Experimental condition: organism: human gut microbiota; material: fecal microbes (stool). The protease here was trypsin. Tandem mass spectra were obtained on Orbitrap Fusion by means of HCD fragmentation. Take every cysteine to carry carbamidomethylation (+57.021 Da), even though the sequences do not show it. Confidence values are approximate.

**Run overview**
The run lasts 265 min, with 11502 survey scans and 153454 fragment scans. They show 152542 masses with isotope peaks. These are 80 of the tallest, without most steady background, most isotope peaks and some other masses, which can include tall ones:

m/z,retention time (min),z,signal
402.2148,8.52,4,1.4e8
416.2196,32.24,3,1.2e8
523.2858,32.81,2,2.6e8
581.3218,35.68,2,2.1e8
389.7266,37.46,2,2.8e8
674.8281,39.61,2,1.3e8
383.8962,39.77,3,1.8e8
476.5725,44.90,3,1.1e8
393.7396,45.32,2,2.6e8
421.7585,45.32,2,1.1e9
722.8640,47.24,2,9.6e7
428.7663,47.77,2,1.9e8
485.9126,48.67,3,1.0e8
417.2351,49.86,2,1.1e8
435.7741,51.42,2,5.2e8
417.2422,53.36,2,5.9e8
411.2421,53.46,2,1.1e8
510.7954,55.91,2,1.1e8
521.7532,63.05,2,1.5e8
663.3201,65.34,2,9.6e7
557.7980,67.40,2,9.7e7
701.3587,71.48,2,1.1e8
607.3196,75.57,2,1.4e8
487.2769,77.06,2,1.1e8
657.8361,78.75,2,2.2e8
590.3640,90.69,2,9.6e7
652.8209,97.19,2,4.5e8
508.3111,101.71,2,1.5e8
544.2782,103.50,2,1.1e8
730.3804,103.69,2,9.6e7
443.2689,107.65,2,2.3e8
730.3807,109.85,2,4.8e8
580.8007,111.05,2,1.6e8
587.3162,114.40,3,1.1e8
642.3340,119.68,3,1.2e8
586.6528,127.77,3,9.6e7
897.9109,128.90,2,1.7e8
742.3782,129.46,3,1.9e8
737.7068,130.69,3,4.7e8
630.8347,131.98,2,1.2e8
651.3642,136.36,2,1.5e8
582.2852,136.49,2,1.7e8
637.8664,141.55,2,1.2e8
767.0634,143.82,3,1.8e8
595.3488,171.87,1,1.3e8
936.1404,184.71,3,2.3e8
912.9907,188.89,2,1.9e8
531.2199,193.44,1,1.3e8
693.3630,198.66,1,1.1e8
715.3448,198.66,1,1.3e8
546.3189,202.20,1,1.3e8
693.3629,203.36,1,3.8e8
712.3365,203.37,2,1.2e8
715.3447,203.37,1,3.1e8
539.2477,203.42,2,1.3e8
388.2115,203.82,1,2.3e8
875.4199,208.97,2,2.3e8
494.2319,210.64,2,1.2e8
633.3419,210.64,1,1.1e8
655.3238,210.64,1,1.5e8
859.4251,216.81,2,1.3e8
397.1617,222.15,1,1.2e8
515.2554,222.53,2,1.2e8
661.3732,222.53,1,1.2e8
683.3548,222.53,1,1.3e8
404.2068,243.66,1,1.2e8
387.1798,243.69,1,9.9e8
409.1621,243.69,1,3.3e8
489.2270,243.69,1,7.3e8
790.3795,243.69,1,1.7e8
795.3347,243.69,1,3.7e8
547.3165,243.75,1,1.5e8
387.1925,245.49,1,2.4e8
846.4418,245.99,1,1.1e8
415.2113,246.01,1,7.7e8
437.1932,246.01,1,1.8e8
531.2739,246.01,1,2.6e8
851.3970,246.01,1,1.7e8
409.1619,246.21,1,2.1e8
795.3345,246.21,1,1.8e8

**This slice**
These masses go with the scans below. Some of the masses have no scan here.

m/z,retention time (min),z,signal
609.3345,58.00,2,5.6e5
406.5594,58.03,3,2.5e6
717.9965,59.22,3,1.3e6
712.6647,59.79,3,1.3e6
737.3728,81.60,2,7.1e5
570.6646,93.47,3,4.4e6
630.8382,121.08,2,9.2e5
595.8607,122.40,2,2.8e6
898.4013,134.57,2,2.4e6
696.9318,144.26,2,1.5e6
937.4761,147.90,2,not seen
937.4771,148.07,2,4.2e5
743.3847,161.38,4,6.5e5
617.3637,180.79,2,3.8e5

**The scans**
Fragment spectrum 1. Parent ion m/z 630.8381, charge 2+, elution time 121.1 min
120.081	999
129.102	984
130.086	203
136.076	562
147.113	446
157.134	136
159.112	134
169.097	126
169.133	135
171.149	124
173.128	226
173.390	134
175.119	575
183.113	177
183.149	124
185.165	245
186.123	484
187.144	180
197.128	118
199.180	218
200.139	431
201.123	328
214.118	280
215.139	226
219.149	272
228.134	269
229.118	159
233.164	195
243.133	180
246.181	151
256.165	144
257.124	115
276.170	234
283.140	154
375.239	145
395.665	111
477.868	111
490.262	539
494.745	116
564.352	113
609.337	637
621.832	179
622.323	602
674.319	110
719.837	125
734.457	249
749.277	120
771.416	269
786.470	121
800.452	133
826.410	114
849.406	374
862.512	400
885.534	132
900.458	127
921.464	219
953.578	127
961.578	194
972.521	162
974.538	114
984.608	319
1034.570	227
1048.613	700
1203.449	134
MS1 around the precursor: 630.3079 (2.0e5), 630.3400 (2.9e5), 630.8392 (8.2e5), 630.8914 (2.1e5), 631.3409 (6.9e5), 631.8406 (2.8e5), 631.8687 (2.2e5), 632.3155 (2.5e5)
First choice: (carb)-VLRPFDEVSR
Estimated probability: 75%
Lower-ranked matches: something unlisted, probability 25%
Fragment annotation:
175.119 y1
490.262 y4
849.406 y7
256.165 b2
771.416 b6
900.458 b7
494.745 y8-NH3++
621.832 parent-H2O++
622.323 parent-NH3++
120.081 Imm-F

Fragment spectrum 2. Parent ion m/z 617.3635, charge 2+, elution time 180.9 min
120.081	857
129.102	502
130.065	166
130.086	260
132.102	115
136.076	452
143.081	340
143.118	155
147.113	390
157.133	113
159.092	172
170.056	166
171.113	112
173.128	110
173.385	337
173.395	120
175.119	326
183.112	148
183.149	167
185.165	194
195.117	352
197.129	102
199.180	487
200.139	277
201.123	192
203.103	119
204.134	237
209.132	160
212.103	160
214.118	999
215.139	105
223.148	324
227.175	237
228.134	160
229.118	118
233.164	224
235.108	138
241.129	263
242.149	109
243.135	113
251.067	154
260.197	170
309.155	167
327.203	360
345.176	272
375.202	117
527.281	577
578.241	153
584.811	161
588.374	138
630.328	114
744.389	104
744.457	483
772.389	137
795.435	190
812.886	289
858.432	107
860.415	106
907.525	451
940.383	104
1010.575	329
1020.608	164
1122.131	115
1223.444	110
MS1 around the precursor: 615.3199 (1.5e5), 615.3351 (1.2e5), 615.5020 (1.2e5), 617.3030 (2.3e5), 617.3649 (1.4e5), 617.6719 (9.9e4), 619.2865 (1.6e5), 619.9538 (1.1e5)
First choice: (carb)-VALYGVNTLIK
Estimated probability: 90%
Lower-ranked matches: none
Fragment annotation:
147.113 y1
260.197 y2
588.374 y5
744.457 y7
907.525 y8
1020.608 y9
143.081 b1
214.118 b2
327.203 b3
129.102 y1-H2O
130.086 y1-NH3
136.076 Imm-Y

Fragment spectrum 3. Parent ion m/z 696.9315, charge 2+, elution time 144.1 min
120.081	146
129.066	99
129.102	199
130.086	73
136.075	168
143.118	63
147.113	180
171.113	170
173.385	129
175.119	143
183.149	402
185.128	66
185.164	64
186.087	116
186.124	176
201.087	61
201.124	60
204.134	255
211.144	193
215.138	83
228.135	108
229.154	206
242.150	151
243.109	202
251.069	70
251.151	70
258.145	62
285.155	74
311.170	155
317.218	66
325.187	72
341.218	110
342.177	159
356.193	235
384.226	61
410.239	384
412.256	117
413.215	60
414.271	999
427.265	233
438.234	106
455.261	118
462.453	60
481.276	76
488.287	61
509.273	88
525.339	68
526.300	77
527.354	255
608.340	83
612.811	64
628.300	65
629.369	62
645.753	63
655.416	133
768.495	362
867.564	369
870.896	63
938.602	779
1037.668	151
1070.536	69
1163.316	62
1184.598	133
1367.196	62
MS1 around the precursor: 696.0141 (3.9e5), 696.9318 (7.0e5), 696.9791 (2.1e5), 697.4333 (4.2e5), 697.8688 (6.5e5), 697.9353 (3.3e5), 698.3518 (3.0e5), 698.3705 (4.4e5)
First choice: LGANVAVLQLPIGK
Estimated probability: 99%
Lower-ranked matches: none
Fragment annotation:
147.113 y1
204.134 y2
317.218 y3
414.271 y4
527.354 y5
655.416 y6
768.495 y7
867.564 y8
938.602 y9
1037.668 y10
171.113 b2
242.150 b3
356.193 b4
455.261 b5
526.300 b6
129.102 y1-H2O
130.086 y1-NH3
186.124 y2-H2O
438.234 b5-NH3
509.273 b6-NH3
608.340 b7-NH3
143.118 a2
427.265 a5
129.066 int. GA
183.149 int. LP-CO
186.087 int. AN
211.144 int. LP
243.109 int. GAN
285.155 int. ANV
341.218 int. VLQ
342.177 int. GANV
384.226 int. NVAV
412.256 int. AVLQ

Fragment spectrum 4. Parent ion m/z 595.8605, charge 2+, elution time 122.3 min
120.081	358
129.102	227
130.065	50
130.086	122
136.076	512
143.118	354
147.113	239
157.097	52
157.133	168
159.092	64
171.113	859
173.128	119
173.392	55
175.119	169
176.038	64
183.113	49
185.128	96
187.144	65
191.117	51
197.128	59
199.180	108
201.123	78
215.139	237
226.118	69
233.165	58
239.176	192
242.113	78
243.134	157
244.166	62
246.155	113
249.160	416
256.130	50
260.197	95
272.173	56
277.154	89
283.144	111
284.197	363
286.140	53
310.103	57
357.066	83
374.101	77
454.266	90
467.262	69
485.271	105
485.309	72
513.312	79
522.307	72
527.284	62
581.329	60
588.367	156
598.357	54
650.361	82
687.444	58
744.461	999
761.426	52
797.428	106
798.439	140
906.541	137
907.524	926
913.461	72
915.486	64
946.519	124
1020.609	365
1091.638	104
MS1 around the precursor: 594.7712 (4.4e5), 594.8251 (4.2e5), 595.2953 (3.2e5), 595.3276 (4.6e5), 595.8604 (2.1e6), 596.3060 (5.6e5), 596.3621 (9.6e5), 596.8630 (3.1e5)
Against scan 2, this peptide measures about 43.01 Da lighter. The peaks in common include that scan's y1, y2, y5, y7, y8 and y9. Shifted by that mass: scan 2's b2 to 171.113, b3 to 284.197.
First choice: VALYGVNTLIK
Estimated probability: 99%
Lower-ranked matches: none
Fragment annotation:
147.113 y1
260.197 y2
588.367 y5
687.444 y6
744.461 y7
907.524 y8
454.266 y8++
1020.609 y9
1091.638 y10
171.113 b2
284.197 b3
129.102 y1-H2O
130.086 y1-NH3
143.118 a2
157.097 int. GV
157.133 int. AL-CO
185.128 int. AL
187.144 int. TL-CO
197.128 int. TL-H2O
215.139 int. TL
249.160 int. LY-CO
277.154 int. LY
136.076 Imm-Y

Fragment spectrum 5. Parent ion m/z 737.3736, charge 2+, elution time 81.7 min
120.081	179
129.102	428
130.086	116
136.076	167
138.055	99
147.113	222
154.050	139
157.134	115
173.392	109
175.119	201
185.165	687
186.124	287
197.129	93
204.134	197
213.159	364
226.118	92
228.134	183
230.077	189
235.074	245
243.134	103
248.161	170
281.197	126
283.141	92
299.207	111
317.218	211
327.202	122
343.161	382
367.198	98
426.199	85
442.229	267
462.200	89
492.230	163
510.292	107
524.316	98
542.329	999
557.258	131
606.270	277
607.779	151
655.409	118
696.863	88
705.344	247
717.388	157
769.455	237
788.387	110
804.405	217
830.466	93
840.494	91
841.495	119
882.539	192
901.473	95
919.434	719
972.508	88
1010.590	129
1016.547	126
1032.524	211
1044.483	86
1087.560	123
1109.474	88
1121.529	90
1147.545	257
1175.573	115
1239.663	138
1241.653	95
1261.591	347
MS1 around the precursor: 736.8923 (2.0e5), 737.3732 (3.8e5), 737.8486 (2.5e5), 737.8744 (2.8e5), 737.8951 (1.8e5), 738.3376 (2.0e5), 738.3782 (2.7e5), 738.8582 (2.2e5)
First choice: VLNDIDVVNEDTK
Estimated probability: 99%
Lower-ranked matches: none
Fragment annotation:
147.113 y1
248.161 y2
492.230 y4
606.270 y5
705.344 y6
804.405 y7
919.434 y8
1032.524 y9
1147.545 y10
1261.591 y11
213.159 b2
327.202 b3
442.229 b4
129.102 y1-H2O
130.086 y1-NH3
185.165 a2
299.207 a3
343.161 int. LND

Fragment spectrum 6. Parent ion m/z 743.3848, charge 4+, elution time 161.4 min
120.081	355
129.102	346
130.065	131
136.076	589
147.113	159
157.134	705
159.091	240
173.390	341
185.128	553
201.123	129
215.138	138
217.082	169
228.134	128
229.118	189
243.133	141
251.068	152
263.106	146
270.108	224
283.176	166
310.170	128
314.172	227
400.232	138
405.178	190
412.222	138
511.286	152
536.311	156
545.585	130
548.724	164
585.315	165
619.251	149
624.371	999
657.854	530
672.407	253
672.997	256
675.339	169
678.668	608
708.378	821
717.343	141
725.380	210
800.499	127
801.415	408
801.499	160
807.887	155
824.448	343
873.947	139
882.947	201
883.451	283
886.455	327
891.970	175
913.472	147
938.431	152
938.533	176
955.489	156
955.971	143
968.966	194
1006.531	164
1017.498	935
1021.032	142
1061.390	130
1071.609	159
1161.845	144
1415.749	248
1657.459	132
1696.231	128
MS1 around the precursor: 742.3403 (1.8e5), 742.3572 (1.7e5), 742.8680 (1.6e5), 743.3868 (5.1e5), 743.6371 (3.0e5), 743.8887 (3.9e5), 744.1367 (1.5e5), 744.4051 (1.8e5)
First choice: ALEPGKEVLPGDYWTGADAAEKEIIAAR
Estimated probability: 90%
Lower-ranked matches: none
Fragment annotation:
672.407 y6
800.499 y7
1071.609 y10
536.311 y10++
657.854 y13++
1415.749 y14
708.378 y14++
801.415 y15++
882.947 y16++
968.966 y18++
1017.498 y19++
678.668 y19+++
886.455 y25+++
185.128 b2
314.172 b3
725.380 b7
824.448 b8
585.315 y11-NH3++
873.947 y16-H2O++
157.134 a2
201.123 int. EV-CO
215.138 int. LE-CO
229.118 int. EV
243.133 int. LE
270.108 int. PGD
283.176 int. PGK
412.222 int. EPGK
511.286 int. PGKEV
619.251 int. PGDYW
624.371 int. PGKEVL
136.076 Imm-Y
159.091 Imm-W
883.451 y16++ 13C

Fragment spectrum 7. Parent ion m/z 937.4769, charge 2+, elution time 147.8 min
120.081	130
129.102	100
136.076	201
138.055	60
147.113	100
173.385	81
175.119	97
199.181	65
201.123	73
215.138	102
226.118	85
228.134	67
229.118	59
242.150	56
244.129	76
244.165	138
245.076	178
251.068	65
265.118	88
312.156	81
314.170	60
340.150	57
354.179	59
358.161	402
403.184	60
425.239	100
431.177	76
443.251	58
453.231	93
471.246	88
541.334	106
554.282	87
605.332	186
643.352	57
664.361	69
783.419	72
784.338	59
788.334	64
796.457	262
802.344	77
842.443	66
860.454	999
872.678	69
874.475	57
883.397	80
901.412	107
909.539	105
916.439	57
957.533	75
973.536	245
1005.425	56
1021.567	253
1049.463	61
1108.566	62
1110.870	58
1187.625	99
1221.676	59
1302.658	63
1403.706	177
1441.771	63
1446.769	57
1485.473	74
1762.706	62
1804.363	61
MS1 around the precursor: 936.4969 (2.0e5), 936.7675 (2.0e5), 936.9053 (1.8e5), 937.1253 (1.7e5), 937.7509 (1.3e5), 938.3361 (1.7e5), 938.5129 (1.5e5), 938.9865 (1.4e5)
First choice: EDLITDDVLPGTPTM(ox)LK
Estimated probability: 99%
Lower-ranked matches: none
Fragment annotation:
147.113 y1
605.332 y5
860.454 y8
973.536 y9
1187.625 y11
1302.658 y12
1403.706 y13
245.076 b2
358.161 b3
471.246 b4
802.344 b7
901.412 b8
129.102 y1-H2O
541.334 y5-CH4SO
796.457 y8-CH4SO
842.443 y8-H2O
909.539 y9-CH4SO
340.150 b3-H2O
453.231 b4-H2O
554.282 b5-H2O
784.338 b7-H2O
883.397 b8-H2O
443.251 a4
201.123 int. DL-CO
215.138 int. IT
229.118 int. DL
425.239 int. DVLP
431.177 int. TDDV

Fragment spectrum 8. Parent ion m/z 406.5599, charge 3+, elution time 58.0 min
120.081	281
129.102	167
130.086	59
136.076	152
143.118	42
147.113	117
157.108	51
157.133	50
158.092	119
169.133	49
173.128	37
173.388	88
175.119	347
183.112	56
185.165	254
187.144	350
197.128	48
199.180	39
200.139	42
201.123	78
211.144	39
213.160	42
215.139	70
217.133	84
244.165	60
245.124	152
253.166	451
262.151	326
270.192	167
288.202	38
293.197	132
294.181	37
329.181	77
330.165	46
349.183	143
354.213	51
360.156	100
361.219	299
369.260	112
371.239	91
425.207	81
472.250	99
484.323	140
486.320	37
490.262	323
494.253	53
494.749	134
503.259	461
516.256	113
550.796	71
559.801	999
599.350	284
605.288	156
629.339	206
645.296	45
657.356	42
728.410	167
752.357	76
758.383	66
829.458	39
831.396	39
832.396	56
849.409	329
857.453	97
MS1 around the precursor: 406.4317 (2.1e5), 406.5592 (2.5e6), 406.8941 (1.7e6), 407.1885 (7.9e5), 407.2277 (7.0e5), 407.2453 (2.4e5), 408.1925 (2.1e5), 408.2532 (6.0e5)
First choice: VLRPFDEVSR
Estimated probability: 99%
Lower-ranked matches: none
Fragment annotation:
175.119 y1
262.151 y2
361.219 y3
490.262 y4
605.288 y5
752.357 y6
849.409 y7
425.207 y7++
503.259 y8++
559.801 y9++
213.160 b2
369.260 b3
728.410 b6
857.453 b7
157.108 y1-H2O
158.092 y1-NH3
245.124 y2-NH3
472.250 y4-H2O
831.396 y7-H2O
494.253 y8-H2O++
494.749 y8-NH3++
550.796 y9-H2O++
185.165 a2
829.458 a7
270.192 int. LR
360.156 int. PFD
516.256 int. RPFD
120.081 Imm-F

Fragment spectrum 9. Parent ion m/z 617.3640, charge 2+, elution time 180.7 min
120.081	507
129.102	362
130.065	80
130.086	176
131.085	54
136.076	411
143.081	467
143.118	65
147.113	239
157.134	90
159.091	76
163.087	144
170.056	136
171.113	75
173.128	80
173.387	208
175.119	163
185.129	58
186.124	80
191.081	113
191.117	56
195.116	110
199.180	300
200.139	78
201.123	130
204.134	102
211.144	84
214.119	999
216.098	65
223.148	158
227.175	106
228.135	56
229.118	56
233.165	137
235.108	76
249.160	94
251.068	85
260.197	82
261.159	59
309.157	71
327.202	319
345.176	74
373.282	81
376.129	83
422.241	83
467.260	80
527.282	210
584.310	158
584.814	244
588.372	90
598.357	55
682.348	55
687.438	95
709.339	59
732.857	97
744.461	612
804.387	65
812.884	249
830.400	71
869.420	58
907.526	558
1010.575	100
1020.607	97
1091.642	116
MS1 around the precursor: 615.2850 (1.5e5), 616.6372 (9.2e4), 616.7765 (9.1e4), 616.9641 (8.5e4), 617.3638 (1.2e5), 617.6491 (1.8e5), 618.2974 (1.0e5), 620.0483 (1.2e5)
Same precursor as scan 2 and at about the same time. The peaks in common include scan 2's b2, b3, y1, y2, y5, y7, y8 and y9.
First choice: (carb)-VALYGVNTLIK
Estimated probability: 85%
Lower-ranked matches: something unlisted, probability 15%
Fragment annotation:
147.113 y1
260.197 y2
373.282 y3
588.372 y5
687.438 y6
744.461 y7
907.526 y8
1020.607 y9
1091.642 y10
143.081 b1
214.119 b2
327.202 b3
129.102 y1-H2O
130.086 y1-NH3
186.124 a2
157.134 int. AL-CO
185.129 int. AL
199.180 int. LI-CO
216.098 int. NT
227.175 int. LI
136.076 Imm-Y

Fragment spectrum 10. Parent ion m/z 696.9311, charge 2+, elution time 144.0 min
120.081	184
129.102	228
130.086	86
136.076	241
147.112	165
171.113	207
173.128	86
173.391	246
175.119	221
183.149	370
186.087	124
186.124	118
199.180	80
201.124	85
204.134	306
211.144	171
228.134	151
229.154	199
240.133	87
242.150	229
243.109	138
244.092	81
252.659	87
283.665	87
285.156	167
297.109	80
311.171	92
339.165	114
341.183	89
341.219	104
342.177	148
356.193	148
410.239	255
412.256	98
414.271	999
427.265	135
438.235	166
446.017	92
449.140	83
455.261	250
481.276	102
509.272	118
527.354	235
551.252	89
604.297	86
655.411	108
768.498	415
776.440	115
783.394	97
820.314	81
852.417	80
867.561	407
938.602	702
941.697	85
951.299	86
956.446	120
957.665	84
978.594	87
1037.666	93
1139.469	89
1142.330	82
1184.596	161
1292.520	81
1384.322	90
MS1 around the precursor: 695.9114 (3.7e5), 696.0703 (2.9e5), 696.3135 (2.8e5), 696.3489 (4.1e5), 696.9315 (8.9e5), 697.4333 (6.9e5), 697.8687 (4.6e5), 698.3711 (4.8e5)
Same precursor as scan 3 and at about the same time. Recurring here: scan 3's y2, y4, y5, y6, y7, y8, y9 and y10.
First choice: LGANVAVLQLPIGK
Estimated probability: 99%
Lower-ranked matches: none
Fragment annotation:
147.112 y1
204.134 y2
414.271 y4
527.354 y5
655.411 y6
768.498 y7
867.561 y8
938.602 y9
1037.666 y10
171.113 b2
242.150 b3
356.193 b4
455.261 b5
129.102 y1-H2O
130.086 y1-NH3
186.124 y2-H2O
339.165 b4-NH3
438.235 b5-NH3
509.272 b6-NH3
427.265 a5
183.149 int. LP-CO
186.087 int. AN
211.144 int. LP
243.109 int. GAN
285.156 int. ANV
341.219 int. VLQ
342.177 int. GANV
412.256 int. AVLQ

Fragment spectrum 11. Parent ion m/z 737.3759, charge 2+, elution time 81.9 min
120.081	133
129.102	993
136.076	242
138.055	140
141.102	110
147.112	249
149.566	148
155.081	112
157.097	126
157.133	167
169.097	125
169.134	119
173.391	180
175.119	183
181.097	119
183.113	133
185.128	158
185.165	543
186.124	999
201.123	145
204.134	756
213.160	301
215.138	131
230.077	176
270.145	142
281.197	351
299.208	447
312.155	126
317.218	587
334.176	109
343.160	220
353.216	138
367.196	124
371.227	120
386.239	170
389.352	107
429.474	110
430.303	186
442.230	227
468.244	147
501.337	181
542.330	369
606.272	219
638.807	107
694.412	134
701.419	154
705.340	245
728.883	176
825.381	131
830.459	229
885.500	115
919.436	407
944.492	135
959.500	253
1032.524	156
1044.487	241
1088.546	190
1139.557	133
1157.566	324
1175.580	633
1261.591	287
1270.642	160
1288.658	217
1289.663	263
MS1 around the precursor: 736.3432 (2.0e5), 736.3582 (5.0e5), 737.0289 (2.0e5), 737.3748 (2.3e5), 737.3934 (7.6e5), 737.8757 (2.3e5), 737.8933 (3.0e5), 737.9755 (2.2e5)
Same precursor as scan 5 and at about the same time. Shared peaks include that scan's b2, b4, y1, y5, y6, y8, y9 and y11.
First choice: VLNDIDVVNEDTK
Estimated probability: 99%
Lower-ranked matches: none
Fragment annotation:
147.112 y1
606.272 y5
705.340 y6
919.436 y8
1032.524 y9
1261.591 y11
213.160 b2
442.230 b4
129.102 y1-H2O
185.165 a2
299.208 a3
343.160 int. LND

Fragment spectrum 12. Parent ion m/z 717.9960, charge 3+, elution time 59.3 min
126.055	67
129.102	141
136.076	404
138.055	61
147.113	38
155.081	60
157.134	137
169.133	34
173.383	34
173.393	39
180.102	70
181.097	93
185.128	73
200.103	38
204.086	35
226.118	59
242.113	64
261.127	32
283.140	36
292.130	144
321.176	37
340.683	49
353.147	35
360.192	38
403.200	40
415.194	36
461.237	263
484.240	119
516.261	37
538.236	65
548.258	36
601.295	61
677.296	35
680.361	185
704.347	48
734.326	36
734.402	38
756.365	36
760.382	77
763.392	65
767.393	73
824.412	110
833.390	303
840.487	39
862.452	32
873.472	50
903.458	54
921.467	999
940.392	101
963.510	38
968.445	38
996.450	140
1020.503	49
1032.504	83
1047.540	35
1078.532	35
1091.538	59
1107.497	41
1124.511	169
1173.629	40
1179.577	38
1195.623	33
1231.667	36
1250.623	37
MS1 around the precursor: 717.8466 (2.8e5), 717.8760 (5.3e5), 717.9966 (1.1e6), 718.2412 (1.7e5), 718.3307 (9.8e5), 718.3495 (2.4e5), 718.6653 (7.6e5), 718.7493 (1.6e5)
First choice: GVCVH(ox)GNAEYQPGSPVYSSK
Estimated probability: 35%
Lower-ranked matches: something unlisted, probability 65%
Fragment annotation:
147.113 y1
321.176 y3
484.240 y4
680.361 y6
340.683 y6++
767.393 y7
824.412 y8
921.467 y9
461.237 y9++
940.392 b9
903.458 y9-H2O
1032.504 y10-NH3
516.261 y10-H2O++
129.102 a2
155.081 int. PG
226.118 int. QP
242.113 int. PGS
283.140 int. QPG
292.130 int. YQ
360.192 int. PVY
601.295 int. PGSPVY
136.076 Imm-Y

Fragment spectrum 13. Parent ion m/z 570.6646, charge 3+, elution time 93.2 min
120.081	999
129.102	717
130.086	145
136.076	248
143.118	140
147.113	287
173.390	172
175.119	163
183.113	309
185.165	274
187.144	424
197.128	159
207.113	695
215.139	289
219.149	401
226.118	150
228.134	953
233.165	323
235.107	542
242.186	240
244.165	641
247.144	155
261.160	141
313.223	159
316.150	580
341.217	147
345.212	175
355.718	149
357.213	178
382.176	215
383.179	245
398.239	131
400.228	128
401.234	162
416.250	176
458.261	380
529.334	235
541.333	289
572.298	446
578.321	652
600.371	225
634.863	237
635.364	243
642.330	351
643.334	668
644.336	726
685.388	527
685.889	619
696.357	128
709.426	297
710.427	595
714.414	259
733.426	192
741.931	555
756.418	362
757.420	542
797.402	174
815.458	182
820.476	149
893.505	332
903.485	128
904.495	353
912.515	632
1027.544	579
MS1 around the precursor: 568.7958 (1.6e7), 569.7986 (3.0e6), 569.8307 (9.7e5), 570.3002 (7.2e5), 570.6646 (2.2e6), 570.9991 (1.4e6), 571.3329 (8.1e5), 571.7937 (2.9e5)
First choice: unknown

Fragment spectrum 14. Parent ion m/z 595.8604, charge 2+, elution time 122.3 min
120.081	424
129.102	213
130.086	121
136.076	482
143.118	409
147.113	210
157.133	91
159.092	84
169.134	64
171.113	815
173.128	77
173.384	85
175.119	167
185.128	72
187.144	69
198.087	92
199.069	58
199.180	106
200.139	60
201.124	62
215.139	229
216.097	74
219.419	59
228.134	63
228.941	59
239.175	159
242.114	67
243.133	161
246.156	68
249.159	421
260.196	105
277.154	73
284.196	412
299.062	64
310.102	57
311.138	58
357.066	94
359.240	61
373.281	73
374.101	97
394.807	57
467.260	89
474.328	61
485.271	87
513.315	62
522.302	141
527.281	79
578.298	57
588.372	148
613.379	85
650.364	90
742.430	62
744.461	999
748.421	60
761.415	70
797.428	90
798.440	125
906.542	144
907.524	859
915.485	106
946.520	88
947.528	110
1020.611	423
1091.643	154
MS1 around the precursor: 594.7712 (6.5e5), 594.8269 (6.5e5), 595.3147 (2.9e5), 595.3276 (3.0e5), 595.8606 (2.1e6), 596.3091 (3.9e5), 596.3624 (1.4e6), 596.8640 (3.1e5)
Same precursor as scan 4 and at about the same time. Shared peaks include scan 4's b3, y1, y2, y5, y7, y8, y9 and y10.
First choice: VALYGVNTLIK
Estimated probability: 99%
Lower-ranked matches: none
Fragment annotation:
147.113 y1
260.196 y2
373.281 y3
474.328 y4
588.372 y5
744.461 y7
907.524 y8
1020.611 y9
1091.643 y10
171.113 b2
284.196 b3
129.102 y1-H2O
130.086 y1-NH3
143.118 a2
157.133 int. AL-CO
185.128 int. AL
187.144 int. TL-CO
198.087 int. NT-H2O
215.139 int. TL
216.097 int. NT
249.159 int. LY-CO
277.154 int. LY
136.076 Imm-Y

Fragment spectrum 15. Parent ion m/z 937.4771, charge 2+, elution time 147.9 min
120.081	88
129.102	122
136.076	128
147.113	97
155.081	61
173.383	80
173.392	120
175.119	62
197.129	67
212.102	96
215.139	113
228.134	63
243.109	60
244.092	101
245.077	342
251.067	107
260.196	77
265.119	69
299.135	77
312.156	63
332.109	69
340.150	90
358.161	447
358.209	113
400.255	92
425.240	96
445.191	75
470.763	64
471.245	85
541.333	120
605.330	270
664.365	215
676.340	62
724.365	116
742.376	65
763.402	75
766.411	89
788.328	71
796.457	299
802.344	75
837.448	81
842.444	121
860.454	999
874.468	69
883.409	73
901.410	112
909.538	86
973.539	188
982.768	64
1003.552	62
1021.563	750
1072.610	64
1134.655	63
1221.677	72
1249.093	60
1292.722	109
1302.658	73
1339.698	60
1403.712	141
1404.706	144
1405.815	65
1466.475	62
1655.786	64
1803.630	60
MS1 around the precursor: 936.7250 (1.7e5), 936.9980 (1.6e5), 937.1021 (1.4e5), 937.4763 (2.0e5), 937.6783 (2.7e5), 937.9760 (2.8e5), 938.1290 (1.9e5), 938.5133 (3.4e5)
The same precursor as scan 7 and at about the same time. The peaks in common include that scan's b7, b8, y1, y5, y8, y9, y12 and y13.
First choice: EDLITDDVLPGTPTM(ox)LK
Estimated probability: 99%
Lower-ranked matches: none
Fragment annotation:
147.113 y1
260.196 y2
605.330 y5
763.402 y7
860.454 y8
973.539 y9
1072.610 y10
1302.658 y12
1403.712 y13
245.077 b2
358.161 b3
471.245 b4
802.344 b7
901.410 b8
129.102 y1-H2O
541.333 y5-CH4SO
796.457 y8-CH4SO
842.444 y8-H2O
909.538 y9-CH4SO
340.150 b3-H2O
883.409 b8-H2O
155.081 int. PG
197.129 int. IT-H2O
215.139 int. IT
332.109 int. TDD
425.240 int. DVLP
445.191 int. ITDD
1404.706 y13 13C

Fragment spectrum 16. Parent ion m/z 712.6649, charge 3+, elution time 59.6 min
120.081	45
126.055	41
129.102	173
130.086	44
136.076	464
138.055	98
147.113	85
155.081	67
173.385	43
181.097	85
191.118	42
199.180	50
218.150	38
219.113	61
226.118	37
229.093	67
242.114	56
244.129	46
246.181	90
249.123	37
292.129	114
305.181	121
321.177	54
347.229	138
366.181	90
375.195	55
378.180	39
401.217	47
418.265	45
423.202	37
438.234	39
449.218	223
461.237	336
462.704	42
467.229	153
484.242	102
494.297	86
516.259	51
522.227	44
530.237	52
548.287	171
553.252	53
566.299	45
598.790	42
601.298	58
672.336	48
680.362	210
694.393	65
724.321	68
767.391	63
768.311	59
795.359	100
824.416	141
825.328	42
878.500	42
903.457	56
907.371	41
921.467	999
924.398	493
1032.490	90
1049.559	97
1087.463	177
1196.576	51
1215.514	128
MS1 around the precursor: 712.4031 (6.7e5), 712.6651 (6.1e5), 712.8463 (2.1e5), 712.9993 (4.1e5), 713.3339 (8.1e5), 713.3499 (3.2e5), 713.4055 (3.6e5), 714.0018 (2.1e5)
First choice: GVCVHGNAEYQPGSPVYSSK
Estimated probability: 99%
Lower-ranked matches: none
Fragment annotation:
147.113 y1
321.177 y3
484.242 y4
680.362 y6
767.391 y7
824.416 y8
921.467 y9
461.237 y9++
553.252 b5
724.321 b7
795.359 b8
924.398 b9
462.704 b9++
1087.463 b10
1215.514 b11
130.086 y1-NH3
375.195 y7-H2O++
903.457 y9-H2O
516.259 y10-H2O++
907.371 b9-NH3
129.102 a2
155.081 int. PG
226.118 int. QP
242.114 int. PGS
292.129 int. YQ
438.234 int. PGSPV
601.298 int. PGSPVY
136.076 Imm-Y

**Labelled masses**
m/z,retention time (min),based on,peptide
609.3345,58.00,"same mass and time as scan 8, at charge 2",VLRPFDEVSR
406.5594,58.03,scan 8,VLRPFDEVSR
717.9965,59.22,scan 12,GVCVH(ox)GNAEYQPGSPVYSSK (only a guess)
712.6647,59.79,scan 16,GVCVHGNAEYQPGSPVYSSK
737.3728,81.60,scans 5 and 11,VLNDIDVVNEDTK
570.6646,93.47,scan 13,unknown
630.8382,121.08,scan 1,(carb)-VLRPFDEVSR (uncertain)
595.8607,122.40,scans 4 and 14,VALYGVNTLIK
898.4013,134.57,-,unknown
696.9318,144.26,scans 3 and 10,LGANVAVLQLPIGK
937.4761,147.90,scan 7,EDLITDDVLPGTPTM(ox)LK
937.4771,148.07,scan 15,EDLITDDVLPGTPTM(ox)LK
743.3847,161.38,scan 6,ALEPGKEVLPGDYWTGADAAEKEIIAAR
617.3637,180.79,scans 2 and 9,(carb)-VALYGVNTLIK